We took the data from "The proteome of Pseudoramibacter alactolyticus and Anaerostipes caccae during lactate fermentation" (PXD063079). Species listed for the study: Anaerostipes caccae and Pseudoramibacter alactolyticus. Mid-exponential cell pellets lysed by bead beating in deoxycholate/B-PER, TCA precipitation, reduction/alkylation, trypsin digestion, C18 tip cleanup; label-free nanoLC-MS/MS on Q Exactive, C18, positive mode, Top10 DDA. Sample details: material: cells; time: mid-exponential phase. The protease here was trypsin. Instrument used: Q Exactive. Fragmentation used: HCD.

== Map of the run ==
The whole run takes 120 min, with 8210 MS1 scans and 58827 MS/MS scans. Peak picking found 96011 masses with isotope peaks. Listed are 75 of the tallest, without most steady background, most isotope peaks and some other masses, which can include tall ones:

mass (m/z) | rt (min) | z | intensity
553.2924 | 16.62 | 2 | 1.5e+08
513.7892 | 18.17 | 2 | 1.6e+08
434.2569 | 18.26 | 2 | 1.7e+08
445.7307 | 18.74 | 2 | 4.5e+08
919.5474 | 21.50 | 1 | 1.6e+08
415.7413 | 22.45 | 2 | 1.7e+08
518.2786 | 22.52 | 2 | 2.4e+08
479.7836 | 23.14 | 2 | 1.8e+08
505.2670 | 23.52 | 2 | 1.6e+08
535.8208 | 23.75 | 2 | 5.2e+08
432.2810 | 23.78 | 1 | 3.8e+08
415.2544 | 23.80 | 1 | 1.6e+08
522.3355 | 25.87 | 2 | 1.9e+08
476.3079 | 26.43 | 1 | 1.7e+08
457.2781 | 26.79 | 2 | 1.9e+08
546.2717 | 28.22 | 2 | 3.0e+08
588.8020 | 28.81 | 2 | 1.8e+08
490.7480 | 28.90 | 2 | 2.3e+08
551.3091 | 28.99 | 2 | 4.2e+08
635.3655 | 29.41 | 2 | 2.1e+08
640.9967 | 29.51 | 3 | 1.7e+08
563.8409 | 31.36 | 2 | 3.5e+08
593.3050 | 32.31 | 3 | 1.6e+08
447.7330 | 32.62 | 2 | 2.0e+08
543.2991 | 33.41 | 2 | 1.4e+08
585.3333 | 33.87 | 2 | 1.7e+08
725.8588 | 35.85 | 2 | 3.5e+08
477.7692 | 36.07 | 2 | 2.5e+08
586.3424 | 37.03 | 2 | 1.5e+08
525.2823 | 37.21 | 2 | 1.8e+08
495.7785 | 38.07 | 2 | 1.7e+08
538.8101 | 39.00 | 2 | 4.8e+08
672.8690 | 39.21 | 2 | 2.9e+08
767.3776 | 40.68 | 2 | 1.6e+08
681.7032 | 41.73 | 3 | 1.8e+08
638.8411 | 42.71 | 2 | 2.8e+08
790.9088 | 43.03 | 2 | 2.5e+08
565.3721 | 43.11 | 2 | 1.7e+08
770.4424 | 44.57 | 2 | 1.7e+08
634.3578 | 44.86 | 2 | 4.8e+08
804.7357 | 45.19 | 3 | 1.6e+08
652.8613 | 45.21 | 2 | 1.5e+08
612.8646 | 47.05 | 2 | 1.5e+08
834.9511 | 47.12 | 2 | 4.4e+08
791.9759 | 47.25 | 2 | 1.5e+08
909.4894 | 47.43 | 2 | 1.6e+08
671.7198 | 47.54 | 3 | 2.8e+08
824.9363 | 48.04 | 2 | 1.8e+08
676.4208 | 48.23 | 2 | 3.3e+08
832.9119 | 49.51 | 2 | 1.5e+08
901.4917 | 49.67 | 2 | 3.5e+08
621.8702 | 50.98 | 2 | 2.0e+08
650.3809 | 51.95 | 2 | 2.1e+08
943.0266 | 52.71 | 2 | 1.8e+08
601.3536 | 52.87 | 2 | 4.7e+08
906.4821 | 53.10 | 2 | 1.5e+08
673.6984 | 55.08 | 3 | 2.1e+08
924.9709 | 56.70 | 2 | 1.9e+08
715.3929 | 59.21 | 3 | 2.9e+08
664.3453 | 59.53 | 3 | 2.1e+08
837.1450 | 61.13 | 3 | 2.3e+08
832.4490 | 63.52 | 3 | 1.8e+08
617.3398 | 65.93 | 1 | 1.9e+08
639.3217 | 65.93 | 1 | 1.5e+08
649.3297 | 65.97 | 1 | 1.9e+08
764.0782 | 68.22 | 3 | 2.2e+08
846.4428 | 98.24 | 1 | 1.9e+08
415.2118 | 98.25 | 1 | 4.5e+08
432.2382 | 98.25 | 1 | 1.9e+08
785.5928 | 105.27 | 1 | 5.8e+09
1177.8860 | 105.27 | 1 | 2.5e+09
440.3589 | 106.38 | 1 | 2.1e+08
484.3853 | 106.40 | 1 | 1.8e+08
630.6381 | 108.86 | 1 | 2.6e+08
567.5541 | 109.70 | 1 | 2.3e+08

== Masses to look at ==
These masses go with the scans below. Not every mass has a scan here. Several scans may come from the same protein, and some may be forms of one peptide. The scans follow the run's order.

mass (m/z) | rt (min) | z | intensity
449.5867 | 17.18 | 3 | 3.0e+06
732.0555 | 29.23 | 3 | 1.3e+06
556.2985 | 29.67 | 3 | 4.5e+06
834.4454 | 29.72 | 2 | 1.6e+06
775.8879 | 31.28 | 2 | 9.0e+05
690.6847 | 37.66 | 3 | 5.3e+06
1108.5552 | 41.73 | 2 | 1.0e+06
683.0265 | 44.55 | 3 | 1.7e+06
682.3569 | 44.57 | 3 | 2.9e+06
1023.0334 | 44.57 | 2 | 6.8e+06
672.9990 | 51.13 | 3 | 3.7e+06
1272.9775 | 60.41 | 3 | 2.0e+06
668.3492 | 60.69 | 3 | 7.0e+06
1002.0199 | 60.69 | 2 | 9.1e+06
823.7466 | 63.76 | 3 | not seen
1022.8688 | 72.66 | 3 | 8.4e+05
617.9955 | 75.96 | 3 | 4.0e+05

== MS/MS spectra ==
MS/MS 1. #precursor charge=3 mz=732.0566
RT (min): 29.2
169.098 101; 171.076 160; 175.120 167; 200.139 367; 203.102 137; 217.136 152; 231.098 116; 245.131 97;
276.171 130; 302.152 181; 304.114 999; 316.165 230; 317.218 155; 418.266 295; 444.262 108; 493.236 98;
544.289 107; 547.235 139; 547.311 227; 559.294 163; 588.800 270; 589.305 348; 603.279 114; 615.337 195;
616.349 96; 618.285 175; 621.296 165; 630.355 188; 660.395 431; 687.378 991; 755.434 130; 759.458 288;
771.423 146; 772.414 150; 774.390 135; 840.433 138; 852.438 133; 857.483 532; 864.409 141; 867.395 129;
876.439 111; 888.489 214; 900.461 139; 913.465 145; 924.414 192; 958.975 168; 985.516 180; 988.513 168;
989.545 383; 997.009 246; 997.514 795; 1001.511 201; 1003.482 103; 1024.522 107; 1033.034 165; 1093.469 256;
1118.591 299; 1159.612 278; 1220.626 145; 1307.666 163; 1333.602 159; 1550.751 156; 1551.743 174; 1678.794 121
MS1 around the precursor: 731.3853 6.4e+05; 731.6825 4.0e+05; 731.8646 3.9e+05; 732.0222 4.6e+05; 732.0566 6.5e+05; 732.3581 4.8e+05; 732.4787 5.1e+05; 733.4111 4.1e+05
Likeliest peptide: KAPAFKDQSTETEVLETGIK at M+2, probable
Protein: ATP synthase subunit beta (atpD, B0MFM5, Anaerostipes caccae)
Assignments:
200.139  b_2
316.165  internal PAF
317.218  y_3
418.266  y_4
444.262  internal PAFK
547.311  y_5
660.395  y_6
759.458  y_7
888.489  y_8
989.545  y_9
997.009  y_18^2+
997.514  y_18^2+ M+1
1118.591  y_10

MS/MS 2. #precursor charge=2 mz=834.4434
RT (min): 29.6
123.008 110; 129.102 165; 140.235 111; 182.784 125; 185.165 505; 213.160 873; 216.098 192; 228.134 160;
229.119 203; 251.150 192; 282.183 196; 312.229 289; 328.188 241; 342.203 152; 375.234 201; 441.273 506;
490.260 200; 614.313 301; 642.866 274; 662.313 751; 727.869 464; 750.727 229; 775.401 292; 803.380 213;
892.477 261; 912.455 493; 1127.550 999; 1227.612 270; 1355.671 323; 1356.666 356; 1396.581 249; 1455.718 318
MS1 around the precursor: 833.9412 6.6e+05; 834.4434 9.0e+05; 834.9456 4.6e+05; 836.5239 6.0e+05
Likeliest peptide: LVVEVSQHLGDDTVR at M+1, confident
Protein: ATP synthase subunit beta (atpD, B0MFM5, Anaerostipes caccae)
Assignments:
185.165  a_2
213.160  b_2
216.098  internal SQ
229.119  internal VE
251.150  internal HL
312.229  b_3
328.188  internal VVE
375.234  y_3
441.273  b_4
490.260  y_4
662.313  y_6
727.869  y_13^2+
775.401  y_7
912.455  y_8
1127.550  y_10
1355.671  y_12
1356.666  y_12 M+1

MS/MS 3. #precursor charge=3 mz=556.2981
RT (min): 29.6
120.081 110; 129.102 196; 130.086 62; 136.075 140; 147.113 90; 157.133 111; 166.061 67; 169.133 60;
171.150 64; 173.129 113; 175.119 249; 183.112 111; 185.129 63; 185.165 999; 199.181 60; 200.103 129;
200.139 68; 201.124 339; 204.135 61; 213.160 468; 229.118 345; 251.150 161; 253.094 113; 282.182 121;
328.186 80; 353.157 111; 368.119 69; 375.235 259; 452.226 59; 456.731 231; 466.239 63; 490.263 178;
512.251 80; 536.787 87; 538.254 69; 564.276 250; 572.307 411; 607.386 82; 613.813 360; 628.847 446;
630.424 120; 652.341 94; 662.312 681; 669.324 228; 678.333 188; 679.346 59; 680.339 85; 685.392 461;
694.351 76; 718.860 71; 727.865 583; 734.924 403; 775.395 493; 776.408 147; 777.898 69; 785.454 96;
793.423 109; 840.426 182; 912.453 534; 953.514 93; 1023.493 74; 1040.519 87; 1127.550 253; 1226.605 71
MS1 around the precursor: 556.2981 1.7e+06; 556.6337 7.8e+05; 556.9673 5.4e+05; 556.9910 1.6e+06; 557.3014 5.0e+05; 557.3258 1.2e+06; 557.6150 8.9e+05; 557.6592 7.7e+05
Likeliest peptide: LVVEVSQHLGDDTVR, confident
Protein: ATP synthase subunit beta (atpD, B0MFM5, Anaerostipes caccae)
Assignments:
173.129  internal TV-CO
175.119  y_1
183.112  internal TV-H2O
185.165  a_2
201.124  internal TV
213.160  b_2
229.118  internal VE
251.150  internal HL
328.186  internal VVE
353.157  internal SQH
375.235  y_3
452.226  internal VSQH
456.731  y_8^2+
466.239  internal SQHL
490.263  y_4
512.251  y_9-NH3^2+
564.276  y_10^2+
613.813  y_11^2+
662.312  y_6
669.324  y_12-H2O^2+
678.333  y_12^2+
718.860  y_13-H2O^2+
727.865  y_13^2+
775.395  y_7
912.453  y_8
1023.493  y_9-NH3
1040.519  y_9
1127.550  y_10
1226.605  y_11

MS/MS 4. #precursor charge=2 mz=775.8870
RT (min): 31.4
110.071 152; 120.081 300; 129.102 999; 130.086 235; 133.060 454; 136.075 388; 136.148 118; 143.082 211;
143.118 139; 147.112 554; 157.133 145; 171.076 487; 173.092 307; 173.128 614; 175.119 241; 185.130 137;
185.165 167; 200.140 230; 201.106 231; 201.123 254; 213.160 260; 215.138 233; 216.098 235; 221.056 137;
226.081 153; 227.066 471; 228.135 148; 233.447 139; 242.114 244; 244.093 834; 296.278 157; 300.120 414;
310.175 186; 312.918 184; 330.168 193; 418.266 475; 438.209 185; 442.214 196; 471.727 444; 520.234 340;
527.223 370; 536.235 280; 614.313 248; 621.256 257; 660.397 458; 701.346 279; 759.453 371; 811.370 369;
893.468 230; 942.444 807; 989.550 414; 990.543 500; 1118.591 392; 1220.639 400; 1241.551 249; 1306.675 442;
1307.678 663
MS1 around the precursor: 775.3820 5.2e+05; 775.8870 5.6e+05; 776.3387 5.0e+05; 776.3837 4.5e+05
Likeliest peptide: DQSTETEVLETGIK at M+1, confident
Protein: ATP synthase subunit beta (atpD, B0MFM5, Anaerostipes caccae)
Assignments:
129.102  y_1-H2O
130.086  y_1-NH3
147.112  y_1
216.098  a_2
226.081  b_2-H2O
227.066  b_2-NH3
244.093  b_2
330.168  internal TEV
418.266  y_4
660.397  y_6
759.453  y_7
989.550  y_9
1118.591  y_10
1306.675  y_12
1307.678  y_12 M+1

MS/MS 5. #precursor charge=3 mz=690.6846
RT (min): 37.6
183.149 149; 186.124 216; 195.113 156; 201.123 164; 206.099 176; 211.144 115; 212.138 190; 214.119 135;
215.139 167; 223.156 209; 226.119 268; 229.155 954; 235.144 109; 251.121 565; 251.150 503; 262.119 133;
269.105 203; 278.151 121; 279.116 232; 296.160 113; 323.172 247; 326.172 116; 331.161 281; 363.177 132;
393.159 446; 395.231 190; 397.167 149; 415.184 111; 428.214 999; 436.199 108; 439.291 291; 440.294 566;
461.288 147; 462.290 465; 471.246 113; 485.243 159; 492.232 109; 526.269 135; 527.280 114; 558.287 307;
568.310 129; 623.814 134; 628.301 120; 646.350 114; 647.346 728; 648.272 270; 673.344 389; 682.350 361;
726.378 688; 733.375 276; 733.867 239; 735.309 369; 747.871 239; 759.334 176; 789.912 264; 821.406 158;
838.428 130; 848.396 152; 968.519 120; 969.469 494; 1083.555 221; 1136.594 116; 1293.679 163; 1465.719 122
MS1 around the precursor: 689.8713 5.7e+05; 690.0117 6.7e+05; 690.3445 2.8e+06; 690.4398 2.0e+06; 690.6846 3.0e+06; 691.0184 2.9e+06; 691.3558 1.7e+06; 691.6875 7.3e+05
Likeliest peptide: MFNVLGDPIDNKPAPENAK, confident
Protein: ATP synthase subunit beta (atpD, B0MFM5, Anaerostipes caccae)
Assignments:
201.123  y_2-NH3
251.121  a_2
279.116  b_2
326.172  internal DPI
393.159  b_3
492.232  b_4
558.287  y_5
568.310  internal PIDNK
647.346  y_12^2+
726.378  y_7
733.375  y_14^2+
747.871  b_14-H2O^2+
789.912  y_15^2+
968.519  y_9
1083.555  y_10
1293.679  y_12
1465.719  y_14

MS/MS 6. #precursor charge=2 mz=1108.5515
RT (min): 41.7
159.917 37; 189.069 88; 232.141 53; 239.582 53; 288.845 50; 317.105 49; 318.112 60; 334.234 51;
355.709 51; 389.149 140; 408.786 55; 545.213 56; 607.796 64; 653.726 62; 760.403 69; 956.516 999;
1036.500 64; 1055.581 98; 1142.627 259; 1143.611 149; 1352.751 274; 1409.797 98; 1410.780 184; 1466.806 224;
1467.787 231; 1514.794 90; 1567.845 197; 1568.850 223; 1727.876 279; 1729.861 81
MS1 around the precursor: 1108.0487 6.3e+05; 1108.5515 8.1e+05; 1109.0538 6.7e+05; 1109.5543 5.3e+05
Likeliest peptide: GMEAVC[+57.0215]TGGPISVPVGEQTLGR at M+1, confident
Protein: ATP synthase subunit beta (atpD, B0MFM5, Anaerostipes caccae)
Assignments:
189.069  b_2
232.141  y_2
318.112  b_3
389.149  b_4
760.403  y_7
956.516  y_9
1055.581  y_10
1142.627  y_11
1352.751  y_13
1466.806  y_15
1567.845  y_16
1568.850  y_16 M+1
1727.876  y_17

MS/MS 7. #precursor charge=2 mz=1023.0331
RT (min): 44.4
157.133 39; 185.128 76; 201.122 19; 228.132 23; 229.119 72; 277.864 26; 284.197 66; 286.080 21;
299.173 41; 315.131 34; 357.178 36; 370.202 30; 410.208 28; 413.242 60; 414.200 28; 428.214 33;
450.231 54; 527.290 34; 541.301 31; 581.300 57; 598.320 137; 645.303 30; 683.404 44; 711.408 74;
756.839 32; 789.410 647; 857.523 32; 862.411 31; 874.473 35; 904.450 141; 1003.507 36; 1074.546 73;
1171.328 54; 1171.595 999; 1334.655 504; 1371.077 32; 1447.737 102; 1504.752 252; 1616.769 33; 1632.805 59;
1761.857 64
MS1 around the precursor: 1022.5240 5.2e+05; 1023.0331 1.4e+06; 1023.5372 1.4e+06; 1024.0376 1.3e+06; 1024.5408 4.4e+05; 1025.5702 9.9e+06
Likeliest peptide: AIVEQGIYPAVDPLESTSR, confident
Protein: ATP synthase subunit beta (atpD, B0MFM5, Anaerostipes caccae)
Assignments:
157.133  a_2
185.128  b_2
201.122  internal VE-CO
229.119  internal VE
284.197  b_3
299.173  internal QGI
315.131  internal EQG
357.178  internal VEQ
413.242  b_4
414.200  internal VEQG
428.214  internal EQGI
450.231  y_4
541.301  b_5
581.300  b_6-NH3
598.320  b_6
683.404  a_7
711.408  b_7
789.410  y_7
874.473  b_8
904.450  y_8
1003.507  y_9
1074.546  y_10
1171.595  y_11
1334.655  y_12
1447.737  y_13
1504.752  y_14
1632.805  y_15
1761.857  y_16

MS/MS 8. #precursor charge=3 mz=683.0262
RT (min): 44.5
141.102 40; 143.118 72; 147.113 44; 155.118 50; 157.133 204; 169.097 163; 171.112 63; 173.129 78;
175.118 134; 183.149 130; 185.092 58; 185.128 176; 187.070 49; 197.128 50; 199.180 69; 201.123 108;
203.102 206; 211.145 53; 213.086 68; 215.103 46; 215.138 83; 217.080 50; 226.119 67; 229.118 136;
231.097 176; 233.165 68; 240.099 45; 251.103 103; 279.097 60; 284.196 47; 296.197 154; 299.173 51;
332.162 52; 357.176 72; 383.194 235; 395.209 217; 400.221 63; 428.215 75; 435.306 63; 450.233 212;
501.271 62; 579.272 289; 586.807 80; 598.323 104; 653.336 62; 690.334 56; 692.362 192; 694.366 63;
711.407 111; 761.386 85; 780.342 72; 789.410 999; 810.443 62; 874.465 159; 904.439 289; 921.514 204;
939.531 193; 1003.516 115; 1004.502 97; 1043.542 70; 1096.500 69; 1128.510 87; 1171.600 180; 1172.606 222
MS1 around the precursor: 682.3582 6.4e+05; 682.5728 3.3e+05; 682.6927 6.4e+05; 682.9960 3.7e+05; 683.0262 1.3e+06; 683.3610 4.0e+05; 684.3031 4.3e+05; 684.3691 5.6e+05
Likeliest peptide: AIVEQGIYPAVDPLESTSR at M+2, confident
Protein: ATP synthase subunit beta (atpD, B0MFM5, Anaerostipes caccae)
Assignments:
141.102  internal PA-CO
143.118  internal GI-CO
157.133  a_2
169.097  internal PA
171.112  internal GI
175.118  y_1
183.149  internal PL-CO
185.092  internal DP-CO
185.128  b_2
201.123  internal VE-CO
211.145  internal PL
213.086  internal DP
215.103  internal VD
217.080  internal ES
229.118  internal VE
284.196  b_3
299.173  internal QGI
332.162  internal YPA
357.176  internal VEQ
383.194  internal PAVD
395.209  y_7^2+
428.215  internal EQGI
450.233  y_4
579.272  y_5
598.323  b_6
692.362  y_6
694.366  b_7-NH3
711.407  b_7
789.410  y_7
874.465  b_8
904.439  y_8
1003.516  y_9
1171.600  y_11
1172.606  y_11 M+1

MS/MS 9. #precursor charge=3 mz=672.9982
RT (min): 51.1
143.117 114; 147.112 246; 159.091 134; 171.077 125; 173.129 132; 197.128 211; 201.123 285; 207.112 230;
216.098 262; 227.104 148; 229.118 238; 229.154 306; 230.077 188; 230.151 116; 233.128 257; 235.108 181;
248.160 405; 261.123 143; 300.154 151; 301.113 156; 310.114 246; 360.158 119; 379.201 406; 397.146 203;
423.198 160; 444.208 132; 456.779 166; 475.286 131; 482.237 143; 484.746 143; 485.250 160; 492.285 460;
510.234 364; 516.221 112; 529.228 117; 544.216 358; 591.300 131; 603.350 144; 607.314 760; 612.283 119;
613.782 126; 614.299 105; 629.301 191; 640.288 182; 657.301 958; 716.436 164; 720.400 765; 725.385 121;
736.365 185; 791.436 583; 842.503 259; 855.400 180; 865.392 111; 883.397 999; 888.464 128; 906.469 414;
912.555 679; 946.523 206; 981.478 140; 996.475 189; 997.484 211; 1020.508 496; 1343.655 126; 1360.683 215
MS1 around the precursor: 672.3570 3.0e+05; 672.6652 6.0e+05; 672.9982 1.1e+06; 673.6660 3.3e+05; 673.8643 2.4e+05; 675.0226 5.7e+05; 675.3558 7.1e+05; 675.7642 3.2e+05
Likeliest peptide: FSDGHLPEINDAIDIMTK at M+1, confident
Protein: ATP synthase subunit beta (atpD, B0MFM5, Anaerostipes caccae)
Assignments:
147.112  y_1
201.123  internal ID-CO
207.112  a_2
227.104  internal PE
229.118  internal ID
230.077  internal ND
230.151  y_2-H2O
235.108  b_2
248.160  y_2
300.154  internal DAI
301.113  internal NDA
310.114  internal DGH
360.158  internal DIM
379.201  y_3
397.146  internal SDGH
423.198  internal DGHL
492.285  y_4
516.221  a_5
544.216  b_5
607.314  y_5
629.301  a_6
640.288  b_12-NH3^2+
657.301  b_6
720.400  y_6
791.436  y_7
855.400  a_8
865.392  b_8-H2O
883.397  b_8
888.464  y_8-H2O
906.469  y_8
996.475  b_9
997.484  b_9 M+1
1020.508  y_9

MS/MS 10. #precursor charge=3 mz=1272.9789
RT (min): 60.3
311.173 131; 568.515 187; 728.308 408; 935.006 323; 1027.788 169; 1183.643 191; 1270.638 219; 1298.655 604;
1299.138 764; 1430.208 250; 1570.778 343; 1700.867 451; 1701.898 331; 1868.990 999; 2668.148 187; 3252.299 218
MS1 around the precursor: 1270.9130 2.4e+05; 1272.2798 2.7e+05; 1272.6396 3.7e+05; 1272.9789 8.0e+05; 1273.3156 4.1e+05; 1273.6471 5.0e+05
Likeliest peptide: DGSITSVQAVYVPADDLTDPAPATTFAHLDATTVLSR at M+1, possible
Protein: ATP synthase subunit beta (atpD, B0MFM5, Anaerostipes caccae), if the peptide is right
Assignments:
935.006  y_18^2+
1183.643  y_11
1298.655  y_25^2+
1570.778  b_31^2+
1700.867  y_16
1868.990  y_18

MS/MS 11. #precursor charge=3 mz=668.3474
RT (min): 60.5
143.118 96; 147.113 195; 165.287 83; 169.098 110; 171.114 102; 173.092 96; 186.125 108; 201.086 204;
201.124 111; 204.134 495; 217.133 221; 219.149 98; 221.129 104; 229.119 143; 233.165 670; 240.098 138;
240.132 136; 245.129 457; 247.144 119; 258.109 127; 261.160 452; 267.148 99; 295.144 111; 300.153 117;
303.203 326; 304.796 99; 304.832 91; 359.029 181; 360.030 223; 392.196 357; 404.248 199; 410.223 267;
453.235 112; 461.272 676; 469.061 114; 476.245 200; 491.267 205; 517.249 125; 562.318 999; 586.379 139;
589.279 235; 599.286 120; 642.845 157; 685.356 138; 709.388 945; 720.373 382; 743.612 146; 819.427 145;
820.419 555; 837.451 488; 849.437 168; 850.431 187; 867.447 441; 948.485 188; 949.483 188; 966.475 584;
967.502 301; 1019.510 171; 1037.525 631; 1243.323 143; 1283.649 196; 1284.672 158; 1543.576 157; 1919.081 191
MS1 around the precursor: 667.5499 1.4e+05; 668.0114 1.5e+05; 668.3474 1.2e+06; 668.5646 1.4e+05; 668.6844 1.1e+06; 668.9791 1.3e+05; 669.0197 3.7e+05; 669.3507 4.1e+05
Likeliest peptide: FLSQPFFVAEQFTGTVGK, confident
Protein: ATP synthase subunit beta (atpD, B0MFM5, Anaerostipes caccae)
Assignments:
143.118  internal VA-CO
147.113  y_1
171.114  internal VA
173.092  internal AE-CO
186.125  y_2-H2O
201.086  internal AE
201.124  internal LS
204.134  y_2
217.133  internal PF-CO
219.149  internal FV-CO
233.165  a_2
240.098  internal EQ-H2O
245.129  internal PF
247.144  internal FV
258.109  internal EQ
261.160  b_2
267.148  internal FF-CO
295.144  internal FF
300.153  internal VAE
303.203  y_3
392.196  internal PFF
404.248  y_4
410.223  y_8-H2O^2+
461.272  y_5
476.245  b_4
491.267  internal PFFV
562.318  y_6
709.388  y_7
720.373  b_6
819.427  y_8-H2O
820.419  y_8-NH3
837.451  y_8
849.437  b_7-H2O
867.447  b_7
948.485  b_8-H2O
949.483  b_8-NH3
966.475  y_9
1019.510  y_10-H2O
1037.525  y_10
1283.649  y_12

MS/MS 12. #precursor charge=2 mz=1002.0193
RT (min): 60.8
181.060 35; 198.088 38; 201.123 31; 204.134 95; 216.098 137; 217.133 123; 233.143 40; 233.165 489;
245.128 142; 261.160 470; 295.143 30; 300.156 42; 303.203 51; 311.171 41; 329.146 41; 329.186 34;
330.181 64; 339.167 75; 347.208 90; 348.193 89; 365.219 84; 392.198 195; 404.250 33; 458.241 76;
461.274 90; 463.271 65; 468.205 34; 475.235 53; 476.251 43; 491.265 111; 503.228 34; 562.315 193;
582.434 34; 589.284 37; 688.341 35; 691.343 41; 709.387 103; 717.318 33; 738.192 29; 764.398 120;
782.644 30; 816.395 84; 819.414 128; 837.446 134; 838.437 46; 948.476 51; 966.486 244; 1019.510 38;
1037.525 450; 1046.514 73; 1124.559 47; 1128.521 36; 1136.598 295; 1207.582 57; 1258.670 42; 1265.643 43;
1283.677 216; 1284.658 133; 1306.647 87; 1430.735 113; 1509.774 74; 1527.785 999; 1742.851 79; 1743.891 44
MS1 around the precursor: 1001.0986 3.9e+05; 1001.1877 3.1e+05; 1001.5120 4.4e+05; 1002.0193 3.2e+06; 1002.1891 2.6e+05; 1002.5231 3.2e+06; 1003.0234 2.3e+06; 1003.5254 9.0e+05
Same neutral mass as scan 11, at another charge and at about the same time. The peaks in common include that scan's y_3, y_4, y_5, y_6, y_7, y_8, y_9 and y_12.
Likeliest peptide: FLSQPFFVAEQFTGTVGK, confident
Protein: ATP synthase subunit beta (atpD, B0MFM5, Anaerostipes caccae)
Assignments:
198.088  internal SQ-H2O
201.123  internal LS
204.134  y_2
216.098  internal SQ
217.133  internal PF-CO
233.165  a_2
245.128  internal PF
261.160  b_2
295.143  internal FF
300.156  internal VAE
303.203  y_3
329.146  internal AEQ
330.181  b_3-H2O
348.193  b_3
392.198  internal PFF
404.250  y_4
458.241  b_4-H2O
461.274  y_5
475.235  y_9-NH3^2+
476.251  b_4
491.265  internal PFFV
562.315  y_6
691.343  internal PFFVAE
709.387  y_7
764.398  y_14^2+
819.414  y_15-H2O^2+
837.446  y_8
948.476  y_9-H2O
966.486  y_9
1019.510  y_10-H2O
1136.598  y_11
1265.643  y_12-H2O
1283.677  y_12
1430.735  y_13
1509.774  y_14-H2O
1527.785  y_14
1742.851  y_16

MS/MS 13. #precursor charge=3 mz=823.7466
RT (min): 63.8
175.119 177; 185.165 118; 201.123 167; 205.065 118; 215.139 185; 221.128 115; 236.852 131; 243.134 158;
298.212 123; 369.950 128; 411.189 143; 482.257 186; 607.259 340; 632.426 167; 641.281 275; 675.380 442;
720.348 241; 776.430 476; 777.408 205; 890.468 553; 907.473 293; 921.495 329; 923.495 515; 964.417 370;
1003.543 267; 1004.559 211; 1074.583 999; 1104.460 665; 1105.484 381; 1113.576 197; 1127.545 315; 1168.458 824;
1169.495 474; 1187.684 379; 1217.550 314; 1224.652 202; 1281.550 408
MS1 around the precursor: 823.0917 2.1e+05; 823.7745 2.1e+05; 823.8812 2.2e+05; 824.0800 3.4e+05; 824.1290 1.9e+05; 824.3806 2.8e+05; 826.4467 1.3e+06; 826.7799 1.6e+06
Likeliest peptide: YKELQDIIAILGM[+15.9949]DELSDEEK at M+1, probable
Protein: ATP synthase subunit beta (atpD, B0MFM5, Anaerostipes caccae)
Assignments:
201.123  internal LS
205.065  internal GM[+15.9949]
215.139  internal EL-CO
243.134  internal EL
298.212  internal IIA
607.259  y_5
641.281  y_11^2+
720.348  y_6
890.468  b_7
964.417  y_8
1003.543  b_8
1074.583  b_9
1168.458  y_10
1187.684  b_10
1217.550  y_11-CH4SO
1281.550  y_11

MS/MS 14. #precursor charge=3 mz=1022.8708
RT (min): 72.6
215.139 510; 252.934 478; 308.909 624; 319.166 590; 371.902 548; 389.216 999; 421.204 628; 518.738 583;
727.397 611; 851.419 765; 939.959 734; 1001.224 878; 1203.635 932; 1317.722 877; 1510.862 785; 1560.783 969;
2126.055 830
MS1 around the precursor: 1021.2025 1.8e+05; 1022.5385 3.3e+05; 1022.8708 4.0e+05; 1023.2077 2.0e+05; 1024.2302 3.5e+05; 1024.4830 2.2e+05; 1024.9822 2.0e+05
Likeliest peptide: unassigned

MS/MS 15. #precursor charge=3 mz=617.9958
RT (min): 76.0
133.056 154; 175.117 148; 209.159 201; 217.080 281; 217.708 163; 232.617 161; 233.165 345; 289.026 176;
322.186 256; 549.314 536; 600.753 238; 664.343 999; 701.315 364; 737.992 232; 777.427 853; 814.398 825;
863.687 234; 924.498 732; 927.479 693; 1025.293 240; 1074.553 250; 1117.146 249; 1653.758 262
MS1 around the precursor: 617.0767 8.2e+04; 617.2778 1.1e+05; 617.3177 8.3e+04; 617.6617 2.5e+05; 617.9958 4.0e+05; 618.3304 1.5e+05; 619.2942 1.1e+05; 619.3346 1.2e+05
Likeliest peptide: DEGGKDVLLFIDNIFR at M+1, confident
Protein: ATP synthase subunit beta (atpD, B0MFM5, Anaerostipes caccae)
Assignments:
175.117  y_1
217.080  a_2
322.186  y_2
549.314  y_4
664.343  y_5
701.315  b_7
777.427  y_6
814.398  b_8
924.498  y_7
927.479  b_9
1074.553  b_10

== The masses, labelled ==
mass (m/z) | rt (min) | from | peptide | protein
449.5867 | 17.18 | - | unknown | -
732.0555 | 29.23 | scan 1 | KAPAFKDQSTETEVLETGIK at M+2 | atpD
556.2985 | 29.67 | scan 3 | LVVEVSQHLGDDTVR | atpD
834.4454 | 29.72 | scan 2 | LVVEVSQHLGDDTVR at M+1 | atpD
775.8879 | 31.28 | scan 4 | DQSTETEVLETGIK at M+1 | atpD
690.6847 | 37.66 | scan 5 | MFNVLGDPIDNKPAPENAK | atpD
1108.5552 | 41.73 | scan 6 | GMEAVC[+57.0215]TGGPISVPVGEQTLGR at M+1 | atpD
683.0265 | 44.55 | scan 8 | AIVEQGIYPAVDPLESTSR at M+2 | atpD
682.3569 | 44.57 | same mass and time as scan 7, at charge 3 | AIVEQGIYPAVDPLESTSR | atpD
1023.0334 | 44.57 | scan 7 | AIVEQGIYPAVDPLESTSR | atpD
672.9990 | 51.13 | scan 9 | FSDGHLPEINDAIDIMTK at M+1 | atpD
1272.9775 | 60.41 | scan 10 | DGSITSVQAVYVPADDLTDPAPATTFAHLDATTVLSR at M+1 (uncertain) | atpD, if the peptide is right
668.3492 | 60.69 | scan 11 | FLSQPFFVAEQFTGTVGK | atpD
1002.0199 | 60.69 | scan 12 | FLSQPFFVAEQFTGTVGK | atpD
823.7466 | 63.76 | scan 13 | YKELQDIIAILGM[+15.9949]DELSDEEK at M+1 | atpD
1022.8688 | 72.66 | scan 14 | unknown | -
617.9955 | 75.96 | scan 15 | DEGGKDVLLFIDNIFR at M+1 | atpD

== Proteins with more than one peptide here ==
- Scans 1, 2, 3, 4, 5, 6, 7, 8, 9, 11, 12, 13 and 15: 10 peptides of ATP synthase subunit beta (atpD, B0MFM5, Anaerostipes caccae). These scans cover residues 21-38, 43-57, 70-110, 117-136, 237-252, 330-348, 373-393 and 405-422 of its 465 residues. Scan 10 may belong here too.